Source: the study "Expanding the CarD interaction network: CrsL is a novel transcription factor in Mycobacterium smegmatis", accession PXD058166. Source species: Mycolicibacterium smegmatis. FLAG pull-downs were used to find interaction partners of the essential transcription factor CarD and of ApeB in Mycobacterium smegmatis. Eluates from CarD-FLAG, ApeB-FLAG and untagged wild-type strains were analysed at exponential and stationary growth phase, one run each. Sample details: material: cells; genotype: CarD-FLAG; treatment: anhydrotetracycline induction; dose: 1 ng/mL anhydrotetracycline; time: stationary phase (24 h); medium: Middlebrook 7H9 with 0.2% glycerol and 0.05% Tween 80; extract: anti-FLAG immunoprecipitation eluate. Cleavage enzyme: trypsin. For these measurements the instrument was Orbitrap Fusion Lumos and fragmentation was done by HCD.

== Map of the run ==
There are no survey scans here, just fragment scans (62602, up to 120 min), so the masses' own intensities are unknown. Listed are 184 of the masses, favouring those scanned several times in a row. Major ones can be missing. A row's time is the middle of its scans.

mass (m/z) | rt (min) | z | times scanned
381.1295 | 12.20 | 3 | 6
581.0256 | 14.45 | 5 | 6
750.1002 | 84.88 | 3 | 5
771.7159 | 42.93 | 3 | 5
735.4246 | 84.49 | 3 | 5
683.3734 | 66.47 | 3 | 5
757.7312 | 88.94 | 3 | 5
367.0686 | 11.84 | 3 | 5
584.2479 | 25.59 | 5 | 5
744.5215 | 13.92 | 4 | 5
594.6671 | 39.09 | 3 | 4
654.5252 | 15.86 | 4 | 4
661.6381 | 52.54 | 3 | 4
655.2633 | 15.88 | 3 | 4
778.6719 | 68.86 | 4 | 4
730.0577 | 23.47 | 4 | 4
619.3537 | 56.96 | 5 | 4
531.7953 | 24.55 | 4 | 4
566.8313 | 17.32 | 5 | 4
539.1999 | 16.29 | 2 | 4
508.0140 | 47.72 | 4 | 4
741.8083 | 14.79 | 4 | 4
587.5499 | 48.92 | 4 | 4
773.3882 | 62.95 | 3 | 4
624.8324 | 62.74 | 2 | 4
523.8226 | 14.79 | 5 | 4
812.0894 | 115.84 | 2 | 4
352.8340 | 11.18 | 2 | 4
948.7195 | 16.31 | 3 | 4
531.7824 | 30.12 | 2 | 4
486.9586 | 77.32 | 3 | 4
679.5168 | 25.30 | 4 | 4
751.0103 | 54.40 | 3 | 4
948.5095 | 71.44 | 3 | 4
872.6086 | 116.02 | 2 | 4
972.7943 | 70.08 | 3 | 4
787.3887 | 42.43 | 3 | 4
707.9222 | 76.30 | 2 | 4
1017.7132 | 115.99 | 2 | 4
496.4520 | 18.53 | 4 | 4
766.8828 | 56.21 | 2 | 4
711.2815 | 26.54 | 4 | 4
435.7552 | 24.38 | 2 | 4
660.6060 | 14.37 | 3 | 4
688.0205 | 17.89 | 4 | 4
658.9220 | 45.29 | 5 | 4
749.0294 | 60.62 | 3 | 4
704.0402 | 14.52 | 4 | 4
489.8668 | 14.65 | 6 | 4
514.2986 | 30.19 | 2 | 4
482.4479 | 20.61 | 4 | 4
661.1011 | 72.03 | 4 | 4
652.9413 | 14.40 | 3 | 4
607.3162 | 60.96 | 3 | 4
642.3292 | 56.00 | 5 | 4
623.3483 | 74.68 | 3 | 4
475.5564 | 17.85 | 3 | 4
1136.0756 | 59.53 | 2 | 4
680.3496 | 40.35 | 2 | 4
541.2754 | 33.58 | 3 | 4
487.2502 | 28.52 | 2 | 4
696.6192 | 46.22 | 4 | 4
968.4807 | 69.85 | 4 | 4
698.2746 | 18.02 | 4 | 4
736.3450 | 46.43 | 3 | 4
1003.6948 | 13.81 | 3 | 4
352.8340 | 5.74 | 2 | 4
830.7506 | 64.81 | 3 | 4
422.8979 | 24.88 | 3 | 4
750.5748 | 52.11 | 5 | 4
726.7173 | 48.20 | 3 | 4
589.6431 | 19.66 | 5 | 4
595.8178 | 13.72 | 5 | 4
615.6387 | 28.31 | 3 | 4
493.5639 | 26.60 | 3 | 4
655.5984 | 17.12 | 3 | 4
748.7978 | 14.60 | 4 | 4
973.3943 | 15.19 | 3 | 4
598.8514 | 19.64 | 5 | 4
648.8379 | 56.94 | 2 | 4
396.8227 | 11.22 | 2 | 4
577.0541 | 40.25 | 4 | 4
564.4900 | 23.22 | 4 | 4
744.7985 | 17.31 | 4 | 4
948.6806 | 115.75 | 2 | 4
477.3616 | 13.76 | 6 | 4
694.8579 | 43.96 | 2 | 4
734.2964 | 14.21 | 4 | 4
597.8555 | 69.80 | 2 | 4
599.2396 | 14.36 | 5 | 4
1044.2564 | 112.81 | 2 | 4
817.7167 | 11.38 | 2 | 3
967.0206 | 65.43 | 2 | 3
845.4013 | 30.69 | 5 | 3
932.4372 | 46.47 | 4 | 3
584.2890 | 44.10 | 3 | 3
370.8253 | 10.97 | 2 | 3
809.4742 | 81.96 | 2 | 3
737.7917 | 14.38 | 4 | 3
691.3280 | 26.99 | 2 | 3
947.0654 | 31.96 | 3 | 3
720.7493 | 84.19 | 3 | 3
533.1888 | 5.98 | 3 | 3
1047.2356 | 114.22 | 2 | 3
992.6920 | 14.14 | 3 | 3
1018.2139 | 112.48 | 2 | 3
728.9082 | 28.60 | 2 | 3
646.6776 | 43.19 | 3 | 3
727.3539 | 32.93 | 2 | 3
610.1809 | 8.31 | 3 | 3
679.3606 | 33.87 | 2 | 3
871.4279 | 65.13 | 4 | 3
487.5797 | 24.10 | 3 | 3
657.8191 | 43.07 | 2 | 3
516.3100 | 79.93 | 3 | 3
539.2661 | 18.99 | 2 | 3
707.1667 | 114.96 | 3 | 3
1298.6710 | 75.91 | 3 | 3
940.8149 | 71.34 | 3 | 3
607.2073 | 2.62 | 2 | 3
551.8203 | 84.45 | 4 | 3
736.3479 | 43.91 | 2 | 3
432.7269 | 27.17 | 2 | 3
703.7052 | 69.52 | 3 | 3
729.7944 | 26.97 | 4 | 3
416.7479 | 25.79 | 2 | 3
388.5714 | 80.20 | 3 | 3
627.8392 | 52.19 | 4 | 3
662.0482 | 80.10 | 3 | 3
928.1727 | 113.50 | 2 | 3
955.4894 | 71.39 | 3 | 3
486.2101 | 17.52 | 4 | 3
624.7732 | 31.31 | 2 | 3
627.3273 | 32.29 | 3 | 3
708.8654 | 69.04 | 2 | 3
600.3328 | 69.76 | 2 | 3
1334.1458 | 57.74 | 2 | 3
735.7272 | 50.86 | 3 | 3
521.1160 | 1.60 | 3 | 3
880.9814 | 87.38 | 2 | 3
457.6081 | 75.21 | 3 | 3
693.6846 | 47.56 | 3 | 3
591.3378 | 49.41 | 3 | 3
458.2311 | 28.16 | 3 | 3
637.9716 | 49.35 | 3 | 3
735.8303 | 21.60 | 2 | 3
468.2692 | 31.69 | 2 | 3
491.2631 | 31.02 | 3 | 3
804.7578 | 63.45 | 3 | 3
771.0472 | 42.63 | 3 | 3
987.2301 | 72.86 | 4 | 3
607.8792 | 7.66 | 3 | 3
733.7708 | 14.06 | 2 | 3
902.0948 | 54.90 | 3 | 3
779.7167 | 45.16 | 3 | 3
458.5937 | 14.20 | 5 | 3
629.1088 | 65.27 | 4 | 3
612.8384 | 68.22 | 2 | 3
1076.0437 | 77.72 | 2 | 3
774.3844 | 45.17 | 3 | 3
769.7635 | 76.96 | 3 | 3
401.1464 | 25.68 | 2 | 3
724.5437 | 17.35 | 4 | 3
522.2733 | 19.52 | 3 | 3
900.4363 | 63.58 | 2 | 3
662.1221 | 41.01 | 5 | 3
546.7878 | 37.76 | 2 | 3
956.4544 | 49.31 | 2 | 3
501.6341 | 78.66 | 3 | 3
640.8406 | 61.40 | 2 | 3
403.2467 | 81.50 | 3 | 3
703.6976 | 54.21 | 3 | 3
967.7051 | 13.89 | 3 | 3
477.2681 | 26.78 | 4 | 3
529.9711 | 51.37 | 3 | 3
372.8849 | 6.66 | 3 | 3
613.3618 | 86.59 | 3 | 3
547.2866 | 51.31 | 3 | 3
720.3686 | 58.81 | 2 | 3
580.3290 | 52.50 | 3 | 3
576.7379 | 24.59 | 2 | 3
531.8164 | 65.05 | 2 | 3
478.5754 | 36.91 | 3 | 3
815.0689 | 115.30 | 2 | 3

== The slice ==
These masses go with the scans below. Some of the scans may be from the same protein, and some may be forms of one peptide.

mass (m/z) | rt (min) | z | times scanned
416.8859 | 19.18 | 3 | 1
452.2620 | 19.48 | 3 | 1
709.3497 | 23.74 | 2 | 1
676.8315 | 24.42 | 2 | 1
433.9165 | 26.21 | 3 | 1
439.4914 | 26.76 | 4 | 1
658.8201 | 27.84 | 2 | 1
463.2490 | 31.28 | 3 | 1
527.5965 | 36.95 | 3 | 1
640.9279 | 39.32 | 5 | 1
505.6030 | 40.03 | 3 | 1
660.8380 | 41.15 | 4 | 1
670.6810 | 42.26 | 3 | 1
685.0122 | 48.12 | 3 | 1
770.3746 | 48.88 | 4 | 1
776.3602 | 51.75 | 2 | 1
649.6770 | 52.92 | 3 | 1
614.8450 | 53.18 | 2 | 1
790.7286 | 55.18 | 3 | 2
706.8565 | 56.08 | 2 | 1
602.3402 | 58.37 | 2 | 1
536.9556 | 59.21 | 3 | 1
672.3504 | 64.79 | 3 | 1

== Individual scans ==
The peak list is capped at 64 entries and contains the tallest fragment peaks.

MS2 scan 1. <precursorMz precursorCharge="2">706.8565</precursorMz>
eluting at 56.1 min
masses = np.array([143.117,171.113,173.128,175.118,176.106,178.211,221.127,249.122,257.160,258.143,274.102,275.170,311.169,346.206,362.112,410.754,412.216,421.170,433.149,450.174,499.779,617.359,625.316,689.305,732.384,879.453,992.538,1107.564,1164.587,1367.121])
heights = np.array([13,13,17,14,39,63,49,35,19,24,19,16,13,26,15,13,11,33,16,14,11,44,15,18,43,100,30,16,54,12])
Suggested sequence: FTGDIFDTEVLR
Match confidence: firm, 99%
From: NAD-dependent epimerase/dehydratase (MSMEI_6302, I7FUY2)
Explained peaks:
ion	m/z
y1	175.12
a2	221.13
b2	249.12
int(TGD)	274.10
b4	421.17
y5	617.36
y6	732.38
y7	879.45
y8	992.54
y9	1107.56
y10	1164.59

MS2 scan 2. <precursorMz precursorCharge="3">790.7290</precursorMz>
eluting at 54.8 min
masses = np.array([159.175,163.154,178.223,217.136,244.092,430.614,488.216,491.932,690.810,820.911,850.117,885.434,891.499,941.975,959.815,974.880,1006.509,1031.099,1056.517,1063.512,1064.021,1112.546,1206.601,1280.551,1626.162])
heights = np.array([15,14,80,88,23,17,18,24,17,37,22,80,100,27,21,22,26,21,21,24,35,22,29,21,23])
Suggested sequence: MLDQIESALYAEDPKFASSVR
Match confidence: good, 90%
From: Probable conserved transmembrane protein (MSMEG_4237, A0R026)
Explained peaks:
ion	m/z
a2	217.14
int(DQ)	244.09
b4	488.22
y15++	820.91
y16++	885.43
y8	891.50
y17++	941.98
y19++	1063.51
y19++ 13C	1064.02
y11	1206.60

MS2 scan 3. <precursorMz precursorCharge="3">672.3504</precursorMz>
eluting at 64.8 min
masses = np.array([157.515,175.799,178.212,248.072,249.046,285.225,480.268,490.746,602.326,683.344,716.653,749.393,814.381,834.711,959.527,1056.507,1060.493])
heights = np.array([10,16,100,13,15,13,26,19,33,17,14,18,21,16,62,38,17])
Suggested sequence: RGPDISGMLEPLFGAEGLR
Match confidence: good, 90%
From: Short-chain dehydrogenase/reductase SDR (MSMEI_5726, I7FLH0)
Explained peaks:
ion	m/z
y9++	480.27
y6	602.33
b7	683.34
y7	749.39
b8	814.38
y9	959.53
b10	1056.51

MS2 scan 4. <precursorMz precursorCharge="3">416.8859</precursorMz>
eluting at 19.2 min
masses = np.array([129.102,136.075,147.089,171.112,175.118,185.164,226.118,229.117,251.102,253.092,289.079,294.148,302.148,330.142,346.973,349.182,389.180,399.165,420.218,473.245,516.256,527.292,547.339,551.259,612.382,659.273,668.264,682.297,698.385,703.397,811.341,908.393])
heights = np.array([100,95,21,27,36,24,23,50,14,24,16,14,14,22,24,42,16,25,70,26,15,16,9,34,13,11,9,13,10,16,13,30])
Suggested sequence: LVKPEMMASSR
Match confidence: firm, 99%
From: Acyltransferase plsB1 (MSMEI_4586, I7FQL6)
Explained peaks:
ion	m/z
y1	175.12
a2	185.16
y3	349.18
y4	420.22
y5	551.26
y6	682.30
b6	698.39
y7	811.34
y8	908.39

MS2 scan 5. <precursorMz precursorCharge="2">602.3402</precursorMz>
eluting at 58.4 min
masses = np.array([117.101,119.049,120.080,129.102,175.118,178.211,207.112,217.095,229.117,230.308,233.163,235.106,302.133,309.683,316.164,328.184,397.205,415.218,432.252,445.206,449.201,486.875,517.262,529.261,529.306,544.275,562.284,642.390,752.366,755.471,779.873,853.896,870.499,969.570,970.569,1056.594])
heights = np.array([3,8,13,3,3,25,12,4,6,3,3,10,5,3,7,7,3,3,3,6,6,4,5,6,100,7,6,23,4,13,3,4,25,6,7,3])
Suggested sequence: FSVDLIPSLGR
Match confidence: firm, 99%
From: Acyltransferase plsB1 (MSMEI_4586, I7FQL6)
Explained peaks:
ion	m/z
immonium F	120.08
y1	175.12
a2	207.11
b2-H2O	217.10
int(DL)	229.12
b2	235.11
int(SVD)	302.13
b3-H2O	316.16
int(VDL)	328.18
int(SVDL)	415.22
y4	432.25
b4	449.20
y5	529.31
b5-H2O	544.28
b5	562.28
y6	642.39
y7	755.47
y8	870.50
y9	969.57
y10	1056.59

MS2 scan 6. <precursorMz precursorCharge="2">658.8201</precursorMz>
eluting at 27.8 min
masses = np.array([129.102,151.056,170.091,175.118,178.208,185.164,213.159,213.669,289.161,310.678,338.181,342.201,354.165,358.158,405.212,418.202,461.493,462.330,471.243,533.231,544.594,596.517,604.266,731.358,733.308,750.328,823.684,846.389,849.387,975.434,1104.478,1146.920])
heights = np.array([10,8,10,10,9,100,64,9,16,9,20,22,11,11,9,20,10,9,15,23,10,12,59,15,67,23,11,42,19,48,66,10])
Suggested sequence: LVEELEADENR
Match confidence: firm, 99%
From: Acyltransferase plsB1 (MSMEI_4586, I7FQL6)
Explained peaks:
ion	m/z
y1	175.12
a2	185.16
b2	213.16
y2	289.16
b3	342.20
int(VEE)	358.16
y3	418.20
b4	471.24
y4	533.23
y5	604.27
y6	733.31
y7	846.39
y8	975.43
y9	1104.48

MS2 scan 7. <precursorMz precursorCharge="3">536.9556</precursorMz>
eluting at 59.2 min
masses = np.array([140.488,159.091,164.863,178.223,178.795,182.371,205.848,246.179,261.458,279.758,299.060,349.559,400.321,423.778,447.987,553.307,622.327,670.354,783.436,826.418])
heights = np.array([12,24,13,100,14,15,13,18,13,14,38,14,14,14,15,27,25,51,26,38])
Suggested sequence: RPEGLSWLYNFVK
Match confidence: good, 90%
From: Acyltransferase plsB1 (MSMEI_4586, I7FQL6)
Explained peaks:
ion	m/z
immonium W	159.09
y2	246.18
b5	553.31
b6-H2O	622.33
y5	670.35
y6	783.44
b7	826.42

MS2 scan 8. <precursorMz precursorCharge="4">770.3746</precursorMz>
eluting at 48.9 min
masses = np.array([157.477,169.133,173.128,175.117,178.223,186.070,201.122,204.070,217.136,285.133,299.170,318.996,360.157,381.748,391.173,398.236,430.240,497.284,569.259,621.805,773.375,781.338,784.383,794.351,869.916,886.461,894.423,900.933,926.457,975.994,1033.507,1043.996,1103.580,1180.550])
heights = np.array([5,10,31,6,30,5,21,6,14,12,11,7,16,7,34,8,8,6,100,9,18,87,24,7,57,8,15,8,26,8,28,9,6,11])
Suggested sequence: SLLGQVMTSRPC[+57.0215]PVC[+57.0215]GGVGEVIPDPC[+57.0215]HR
Match confidence: tentative, 60%
Alternatives: anything else (tentative, 40%)
From: Chaperone protein DnaJ (dnaJ2, I7GCC0), if the peptide is right
Explained peaks:
ion	m/z
a2	173.13
y1	175.12
b2	201.12
y4++	285.13
int(LGQ)	299.17
y6++	391.17
int(LGQV)	398.24
y4	569.26
y6	781.34
y7	894.42
b17++	900.93

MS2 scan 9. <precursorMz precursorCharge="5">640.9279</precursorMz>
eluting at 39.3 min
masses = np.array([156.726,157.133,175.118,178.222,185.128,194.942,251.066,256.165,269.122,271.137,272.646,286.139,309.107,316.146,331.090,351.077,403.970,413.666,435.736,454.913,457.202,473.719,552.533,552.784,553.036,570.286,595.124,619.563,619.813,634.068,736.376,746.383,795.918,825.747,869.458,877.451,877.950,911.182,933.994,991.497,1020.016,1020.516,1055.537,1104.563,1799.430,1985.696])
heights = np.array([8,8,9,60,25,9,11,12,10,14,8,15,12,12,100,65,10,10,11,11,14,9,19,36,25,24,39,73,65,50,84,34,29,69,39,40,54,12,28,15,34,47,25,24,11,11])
Suggested sequence: LAAQGEVGPGGGPAGDLYVEVHEKPHDVFVR
Match confidence: firm, 99%
From: Chaperone protein DnaJ (dnaJ2, I7GCC0)
Explained peaks:
ion	m/z
a2	157.13
y1	175.12
b2	185.13
b3	256.17
int(GPGG)	269.12
int(AAQ)	271.14
int(GEV)	286.14
y11+++	454.91
b6	570.29
y19+++	736.38
y12++	746.38
y13++	795.92
y23+++	825.75
y7	869.46
y14++	877.45
y14++ 13C	877.95
y15++	933.99
y16++	991.50
y17++	1020.02
y17++ 13C	1020.52
y18++	1055.54

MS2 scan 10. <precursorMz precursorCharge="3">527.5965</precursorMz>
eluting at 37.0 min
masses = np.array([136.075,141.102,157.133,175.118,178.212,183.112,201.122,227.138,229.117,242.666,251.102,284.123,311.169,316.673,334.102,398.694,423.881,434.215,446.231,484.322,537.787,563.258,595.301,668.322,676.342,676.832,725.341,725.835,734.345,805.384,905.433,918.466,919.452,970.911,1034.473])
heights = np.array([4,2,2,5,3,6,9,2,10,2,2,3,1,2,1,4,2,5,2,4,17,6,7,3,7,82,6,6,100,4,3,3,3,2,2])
Suggested sequence: IDYDRIEIEQMR
Match confidence: firm, 99%
From: Acyltransferase plsB1 (MSMEI_4586, I7FQL6)
Explained peaks:
ion	m/z
immonium Y	136.08
y1	175.12
a2	201.12
b2	229.12
y3	434.22
y8++	537.79
y4	563.26
y9++	595.30
y10-NH3++	668.32
y5	676.34
y10++	676.83
y11-H2O++	725.34
y11-NH3++	725.84
y11++	734.35
y6	805.38
b7	905.43
y7	918.47

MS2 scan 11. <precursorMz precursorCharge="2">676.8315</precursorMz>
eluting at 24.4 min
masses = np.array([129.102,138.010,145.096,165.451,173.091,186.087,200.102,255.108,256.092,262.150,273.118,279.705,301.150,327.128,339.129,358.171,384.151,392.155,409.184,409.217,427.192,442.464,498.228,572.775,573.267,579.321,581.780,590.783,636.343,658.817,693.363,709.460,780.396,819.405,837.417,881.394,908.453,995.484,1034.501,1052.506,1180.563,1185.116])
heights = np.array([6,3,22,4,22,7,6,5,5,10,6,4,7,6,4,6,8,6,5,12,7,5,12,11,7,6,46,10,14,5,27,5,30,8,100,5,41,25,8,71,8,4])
Suggested sequence: TAQGSAGSGGGLFSR
Match confidence: firm, 99%
From: Chaperone protein DnaJ (dnaJ2, I7GCC0)
Explained peaks:
ion	m/z
a2	145.10
b2	173.09
int(QG)	186.09
int(AQ)	200.10
int(QGS-H2O)	255.11
y2	262.15
int(QGS)	273.12
b3	301.15
b4	358.17
y3	409.22
b5-H2O	427.19
b6-H2O	498.23
y5	579.32
y13-H2O++	581.78
y13++	590.78
y6	636.34
y7	693.36
y8	780.40
y9-H2O	819.41
y9	837.42
y10	908.45
y11	995.48
y12-H2O	1034.50
y12	1052.51
y13	1180.56

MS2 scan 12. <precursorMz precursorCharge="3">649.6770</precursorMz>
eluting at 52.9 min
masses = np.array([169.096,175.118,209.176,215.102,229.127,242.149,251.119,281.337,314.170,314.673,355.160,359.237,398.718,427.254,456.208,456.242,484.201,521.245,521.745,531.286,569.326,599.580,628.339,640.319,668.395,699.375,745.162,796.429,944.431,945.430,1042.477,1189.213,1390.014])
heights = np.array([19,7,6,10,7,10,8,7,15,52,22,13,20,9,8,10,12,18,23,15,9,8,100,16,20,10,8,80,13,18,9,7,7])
Suggested sequence: VDVLQLPAADEPAPGDLAR
Match confidence: firm, 99%
From: Acyltransferase plsB1 (MSMEI_4586, I7FQL6)
Explained peaks:
ion	m/z
int(PA)	169.10
y1	175.12
b2	215.10
y2-NH3	229.13
int(LQ)	242.15
b3	314.17
y6++	314.67
int(PAAD)	355.16
y3	359.24
y8++	398.72
b4	427.25
int(DVLQ)	456.24
int(PAADE)	484.20
y5	531.29
y6	628.34
y13++	640.32
b6	668.40
y7	699.38
y8	796.43

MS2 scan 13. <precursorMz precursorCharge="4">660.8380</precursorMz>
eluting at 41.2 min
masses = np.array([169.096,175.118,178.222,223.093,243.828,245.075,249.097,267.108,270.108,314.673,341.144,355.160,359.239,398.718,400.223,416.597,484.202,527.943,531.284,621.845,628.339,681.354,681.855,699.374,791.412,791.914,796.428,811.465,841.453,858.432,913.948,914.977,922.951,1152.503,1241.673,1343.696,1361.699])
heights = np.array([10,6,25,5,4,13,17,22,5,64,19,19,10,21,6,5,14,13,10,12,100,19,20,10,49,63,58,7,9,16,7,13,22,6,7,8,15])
Against scan 12, the neutral mass is about 693.31 Da heavier. The peaks in common include that scan's y1, y3, y5, y6, y6++, y7, y8 and y8++. Shifted by that mass: scan 12's b6 to 1361.70 (b12 here).
Suggested sequence: EHPDSKVDVLQLPAADEPAPGDLAR
Match confidence: good, 90%
From: Acyltransferase plsB1 (MSMEI_4586, I7FQL6)
Explained peaks:
ion	m/z
int(PA)	169.10
y1	175.12
int(DE)	245.08
b2-H2O	249.10
b2	267.11
int(PGD)	270.11
y6++	314.67
int(APGD)	341.14
int(PAAD)	355.16
y3	359.24
y8++	398.72
int(PAADE)	484.20
y5	531.28
y6	628.34
b12++	681.35
b12++ 13C	681.86
y7	699.37
b15-H2O++	791.91
y8	796.43
b16++	858.43
b17-H2O++	913.95
b17++	922.95
b12-H2O	1343.70
b12	1361.70

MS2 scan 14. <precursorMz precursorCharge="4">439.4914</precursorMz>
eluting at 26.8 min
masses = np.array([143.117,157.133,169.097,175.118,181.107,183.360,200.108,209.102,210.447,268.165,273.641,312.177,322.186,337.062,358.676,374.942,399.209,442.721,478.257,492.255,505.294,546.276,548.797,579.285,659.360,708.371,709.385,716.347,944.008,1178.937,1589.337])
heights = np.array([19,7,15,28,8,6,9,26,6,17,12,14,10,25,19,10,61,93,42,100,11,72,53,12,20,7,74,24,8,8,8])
Suggested sequence: HALEQHPAVLLFSHR
Match confidence: firm, 99%
From: Acyltransferase plsB1 (MSMEI_4586, I7FQL6)
Explained peaks:
ion	m/z
int(PA)	169.10
y1	175.12
a2	181.11
y3++	200.11
b2	209.10
int(PAV)	268.17
y4++	273.64
y2	312.18
b3	322.19
b6++	358.68
y3	399.21
b8++	442.72
b9++	492.26
y4	546.28
b10++	548.80
b5	579.29
y5	659.36
y12-H2O++	708.37
b6	716.35

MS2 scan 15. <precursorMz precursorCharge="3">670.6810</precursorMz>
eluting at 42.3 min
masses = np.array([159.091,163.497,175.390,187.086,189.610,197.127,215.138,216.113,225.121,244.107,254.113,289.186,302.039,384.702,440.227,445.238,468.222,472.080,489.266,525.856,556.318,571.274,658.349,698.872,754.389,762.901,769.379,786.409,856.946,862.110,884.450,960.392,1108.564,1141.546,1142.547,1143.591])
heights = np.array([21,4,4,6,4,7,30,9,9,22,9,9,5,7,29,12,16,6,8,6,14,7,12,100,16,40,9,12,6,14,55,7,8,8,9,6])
Suggested sequence: ELGWQPRPVEESIAEAAK
Match confidence: good, 90%
From: NAD-dependent epimerase/dehydratase (MSMEI_6302, I7FUY2)
Explained peaks:
ion	m/z
immonium W	159.09
int(PV)	197.13
a2	215.14
int(GW-CO)	216.11
b2-H2O	225.12
int(GW)	244.11
y3	289.19
b4-H2O	468.22
y5	489.27
y13++	698.87
y14-NH3++	754.39
y14++	762.90
y16++	884.45
y11	1143.59

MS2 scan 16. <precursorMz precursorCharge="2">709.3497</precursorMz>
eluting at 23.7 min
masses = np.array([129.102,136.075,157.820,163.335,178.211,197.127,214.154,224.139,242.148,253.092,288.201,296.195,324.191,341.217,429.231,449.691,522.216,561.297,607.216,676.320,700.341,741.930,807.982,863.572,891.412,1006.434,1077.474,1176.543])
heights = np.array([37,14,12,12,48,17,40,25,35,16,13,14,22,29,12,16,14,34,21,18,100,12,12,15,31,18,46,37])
Suggested sequence: QLVADNTDGSEIR
Match confidence: firm, 99%
From: NAD-dependent epimerase/dehydratase (MSMEI_6302, I7FUY2)
Explained peaks:
ion	m/z
a2	214.15
b2-H2O	224.14
b2	242.15
y2	288.20
b3-NH3	324.19
b3	341.22
y5	561.30
y6	676.32
precursor-H2O++	700.34
y8	891.41
y9	1006.43
y10	1077.47
y11	1176.54

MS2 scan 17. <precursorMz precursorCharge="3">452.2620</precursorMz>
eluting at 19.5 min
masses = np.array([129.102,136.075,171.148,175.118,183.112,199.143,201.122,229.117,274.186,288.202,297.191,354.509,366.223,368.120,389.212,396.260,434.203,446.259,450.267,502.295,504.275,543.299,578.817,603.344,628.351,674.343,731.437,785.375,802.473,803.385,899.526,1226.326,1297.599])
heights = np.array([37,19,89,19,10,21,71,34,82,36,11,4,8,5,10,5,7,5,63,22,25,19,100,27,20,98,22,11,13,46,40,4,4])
Suggested sequence: VVAGEPAKVSELR
Match confidence: firm, 99%
From: Acyltransferase plsB1 (MSMEI_4586, I7FQL6)
Explained peaks:
ion	m/z
a2	171.15
y1	175.12
b2	199.14
y2	288.20
int(PAK)	297.19
y6++	366.22
int(PAKV)	396.26
precursor-H2O+++	446.26
y8++	450.27
y4	504.28
y10++	543.30
y11++	578.82
y5	603.34
y12++	628.35
y6	731.44
y7	802.47
y8	899.53
Apparently also in the isolation window: VEGDLDVR (2+, m/z 451.73): b2 229.12, y2 274.19, y3 389.21, y4 502.30, y6 674.34, y7 803.39

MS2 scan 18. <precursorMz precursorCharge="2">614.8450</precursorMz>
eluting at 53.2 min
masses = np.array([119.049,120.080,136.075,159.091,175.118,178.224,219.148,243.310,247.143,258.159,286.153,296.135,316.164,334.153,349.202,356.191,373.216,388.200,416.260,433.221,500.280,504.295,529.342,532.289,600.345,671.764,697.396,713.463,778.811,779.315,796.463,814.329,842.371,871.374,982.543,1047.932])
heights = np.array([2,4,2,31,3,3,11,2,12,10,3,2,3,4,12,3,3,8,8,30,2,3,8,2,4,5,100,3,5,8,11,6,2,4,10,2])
Suggested sequence: VFWVPGGLPTR
Match confidence: firm, 99%
From: Acyltransferase plsB1 (MSMEI_4586, I7FQL6)
Explained peaks:
ion	m/z
immonium F	120.08
immonium W	159.09
y1	175.12
a2	219.15
b2	247.14
int(WV-CO)	258.16
int(WV)	286.15
int(FW)	334.15
y7++	349.20
y3-NH3	356.19
y3	373.22
b3	433.22
a4	504.30
b4	532.29
y6	600.35
y7	697.40
y8	796.46
y9	982.54
Apparently also in the isolation window: SAHTDYESHDQAVDALALILQR (4+, m/z 614.06): b3 296.14, y3 416.26, y4 529.34, y6 713.46

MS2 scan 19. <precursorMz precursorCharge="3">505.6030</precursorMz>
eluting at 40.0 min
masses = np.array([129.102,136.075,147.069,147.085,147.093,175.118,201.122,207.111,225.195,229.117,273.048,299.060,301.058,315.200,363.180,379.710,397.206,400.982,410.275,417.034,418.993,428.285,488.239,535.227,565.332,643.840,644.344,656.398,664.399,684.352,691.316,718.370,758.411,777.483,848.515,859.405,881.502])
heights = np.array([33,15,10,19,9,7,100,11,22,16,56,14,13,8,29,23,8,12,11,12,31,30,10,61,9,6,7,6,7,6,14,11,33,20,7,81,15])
Suggested sequence: DISVKIPAGVGDGMR
Match confidence: firm, 99%
From: Chaperone protein DnaJ (dnaJ2, I7GCC0)
Explained peaks:
ion	m/z
y1	175.12
a2	201.12
b2	229.12
int(SVK)	315.20
y3	363.18
b4-H2O	397.21
int(KIPA)	410.28
int(ISVK)	428.29
y5	535.23
y13++	643.84
y13++ 13C	644.34
b6	656.40
y7	691.32
y9	859.41
b9	881.50

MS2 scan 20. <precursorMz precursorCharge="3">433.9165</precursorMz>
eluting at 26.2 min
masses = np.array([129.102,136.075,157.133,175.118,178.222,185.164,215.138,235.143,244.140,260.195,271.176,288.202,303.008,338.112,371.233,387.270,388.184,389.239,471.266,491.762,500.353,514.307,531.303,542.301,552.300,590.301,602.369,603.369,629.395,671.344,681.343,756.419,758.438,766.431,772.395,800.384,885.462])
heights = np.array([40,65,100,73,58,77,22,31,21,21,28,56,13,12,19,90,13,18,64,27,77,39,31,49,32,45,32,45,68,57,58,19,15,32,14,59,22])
Suggested sequence: SRVQAEELVLR
Match confidence: firm, 99%
From: NAD-dependent epimerase/dehydratase (MSMEI_6302, I7FUY2)
Explained peaks:
ion	m/z
y1	175.12
b2	244.14
y2-NH3	271.18
y2	288.20
y3	387.27
b4	471.27
y4	500.35
a5	514.31
b5	542.30
y5	629.40
b6	671.34
y6	758.44
a7	772.40
b7	800.38

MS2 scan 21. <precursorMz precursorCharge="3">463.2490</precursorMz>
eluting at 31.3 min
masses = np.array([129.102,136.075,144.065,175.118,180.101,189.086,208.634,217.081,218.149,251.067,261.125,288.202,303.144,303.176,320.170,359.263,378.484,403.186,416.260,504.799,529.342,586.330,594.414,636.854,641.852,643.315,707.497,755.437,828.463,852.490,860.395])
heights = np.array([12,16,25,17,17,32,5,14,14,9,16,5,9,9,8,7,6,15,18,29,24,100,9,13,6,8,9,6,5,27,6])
Suggested sequence: DTYRPPEILQR
Match confidence: firm, 99%
From: Acyltransferase plsB1 (MSMEI_4586, I7FQL6)
Explained peaks:
ion	m/z
immonium Y	136.08
y1	175.12
a2	189.09
y3++	208.63
b2	217.08
y2	303.18
int(YR)	320.17
y3	416.26
y8++	504.80
y4	529.34
y9++	586.33
y10++	636.85
y6	755.44
y7	852.49

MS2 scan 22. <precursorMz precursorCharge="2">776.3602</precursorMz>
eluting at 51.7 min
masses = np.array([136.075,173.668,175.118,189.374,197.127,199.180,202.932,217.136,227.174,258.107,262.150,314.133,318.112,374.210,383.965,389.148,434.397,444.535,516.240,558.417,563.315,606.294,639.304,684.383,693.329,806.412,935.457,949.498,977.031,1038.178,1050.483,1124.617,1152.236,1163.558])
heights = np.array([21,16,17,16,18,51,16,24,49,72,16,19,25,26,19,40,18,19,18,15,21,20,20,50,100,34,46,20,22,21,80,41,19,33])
Suggested sequence: AGEMLDELSTGWSR
Match confidence: firm, 99%
From: Acyltransferase plsB1 (MSMEI_4586, I7FQL6)
Explained peaks:
ion	m/z
y1	175.12
b3	258.11
y2	262.15
int(GEM)	318.11
b4	389.15
y5	606.29
y6	693.33
y7	806.41
y8	935.46
y9	1050.48
y10	1163.56

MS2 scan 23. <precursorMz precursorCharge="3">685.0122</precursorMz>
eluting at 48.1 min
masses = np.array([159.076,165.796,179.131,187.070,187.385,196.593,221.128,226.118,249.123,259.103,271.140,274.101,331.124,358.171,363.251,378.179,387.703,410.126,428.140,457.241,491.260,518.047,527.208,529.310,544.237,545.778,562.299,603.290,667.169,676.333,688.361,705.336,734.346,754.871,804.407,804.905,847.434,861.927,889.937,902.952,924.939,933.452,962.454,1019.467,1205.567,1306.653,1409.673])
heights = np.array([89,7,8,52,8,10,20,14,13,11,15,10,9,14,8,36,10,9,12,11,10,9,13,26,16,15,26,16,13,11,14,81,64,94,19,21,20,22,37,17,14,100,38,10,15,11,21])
Suggested sequence: FTEIQQAYEVLSDPEKR
Match confidence: speculative, 35%
Alternatives: anything else (fair, 65%)
From: Chaperone protein DnaJ (dnaJ2, I7GCC0), if the peptide is right
Explained peaks:
ion	m/z
a2	221.13
b2	249.12
y4	529.31
y15++	902.95
y11	1306.65
b12	1409.67
Apparently also in the isolation window: DASGNVVGFDKDIGDALC[+57.0215]AK (3+, m/z 684.66): b2 187.07, b3 274.10, b4 331.12, y3 378.18, y4 491.26, b6 544.24, y5 562.30, y7 734.35, y8 847.43, y9 962.45

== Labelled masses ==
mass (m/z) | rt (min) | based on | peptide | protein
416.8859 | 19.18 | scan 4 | LVKPEMMASSR | Acyltransferase plsB1 (I7FQL6)
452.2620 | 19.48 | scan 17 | VVAGEPAKVSELR | Acyltransferase plsB1 (I7FQL6)
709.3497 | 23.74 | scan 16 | QLVADNTDGSEIR | NAD-dependent epimerase/dehydratase (I7FUY2)
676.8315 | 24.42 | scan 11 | TAQGSAGSGGGLFSR | dnaJ2
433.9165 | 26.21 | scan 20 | SRVQAEELVLR | NAD-dependent epimerase/dehydratase (I7FUY2)
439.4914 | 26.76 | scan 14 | HALEQHPAVLLFSHR | Acyltransferase plsB1 (I7FQL6)
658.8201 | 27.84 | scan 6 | LVEELEADENR | Acyltransferase plsB1 (I7FQL6)
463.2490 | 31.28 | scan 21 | DTYRPPEILQR | Acyltransferase plsB1 (I7FQL6)
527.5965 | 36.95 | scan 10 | IDYDRIEIEQMR | Acyltransferase plsB1 (I7FQL6)
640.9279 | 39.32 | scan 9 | LAAQGEVGPGGGPAGDLYVEVHEKPHDVFVR | dnaJ2
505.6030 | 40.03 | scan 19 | DISVKIPAGVGDGMR | dnaJ2
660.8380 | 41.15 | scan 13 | EHPDSKVDVLQLPAADEPAPGDLAR | Acyltransferase plsB1 (I7FQL6)
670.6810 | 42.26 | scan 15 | ELGWQPRPVEESIAEAAK | NAD-dependent epimerase/dehydratase (I7FUY2)
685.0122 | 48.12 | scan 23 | FTEIQQAYEVLSDPEKR (only a guess) | dnaJ2, if the peptide is right
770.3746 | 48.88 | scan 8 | SLLGQVMTSRPC[+57.0215]PVC[+57.0215]GGVGEVIPDPC[+57.0215]HR (uncertain) | dnaJ2, if the peptide is right
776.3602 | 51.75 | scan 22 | AGEMLDELSTGWSR | Acyltransferase plsB1 (I7FQL6)
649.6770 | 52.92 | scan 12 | VDVLQLPAADEPAPGDLAR | Acyltransferase plsB1 (I7FQL6)
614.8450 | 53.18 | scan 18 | VFWVPGGLPTR | Acyltransferase plsB1 (I7FQL6)
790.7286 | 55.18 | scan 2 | MLDQIESALYAEDPKFASSVR | Probable conserved transmembrane protein (A0R026)
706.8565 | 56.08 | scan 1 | FTGDIFDTEVLR | NAD-dependent epimerase/dehydratase (I7FUY2)
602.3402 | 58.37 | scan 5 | FSVDLIPSLGR | Acyltransferase plsB1 (I7FQL6)
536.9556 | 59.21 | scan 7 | RPEGLSWLYNFVK | Acyltransferase plsB1 (I7FQL6)
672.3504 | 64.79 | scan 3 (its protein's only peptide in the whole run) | RGPDISGMLEPLFGAEGLR | Short-chain dehydrogenase/reductase SDR (I7FLH0) (rests on one peptide)

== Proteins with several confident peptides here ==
- Scans 1, 15, 16 and 20: 4 peptides of NAD-dependent epimerase/dehydratase (MSMEI_6302, I7FUY2). These scans cover residues 29-41, 61-72, 157-167 and 317-334 of its 349 residues.
- Scans 4, 5, 6, 7, 10, 12, 13, 14, 17, 18, 21 and 22: 12 peptides of Acyltransferase plsB1 (MSMEI_4586, I7FQL6). These scans cover residues 43-78, 85-95, 106-116, 128-140, 184-194, 210-234, 245-271 and 408-420 of its 786 residues.
- Scans 9, 11 and 19: 3 peptides of Chaperone protein DnaJ (dnaJ2, I7GCC0). These scans cover residues 212-226, 229-259 and 359-373 of its 381 residues. Scans 8 and 23 may belong here too.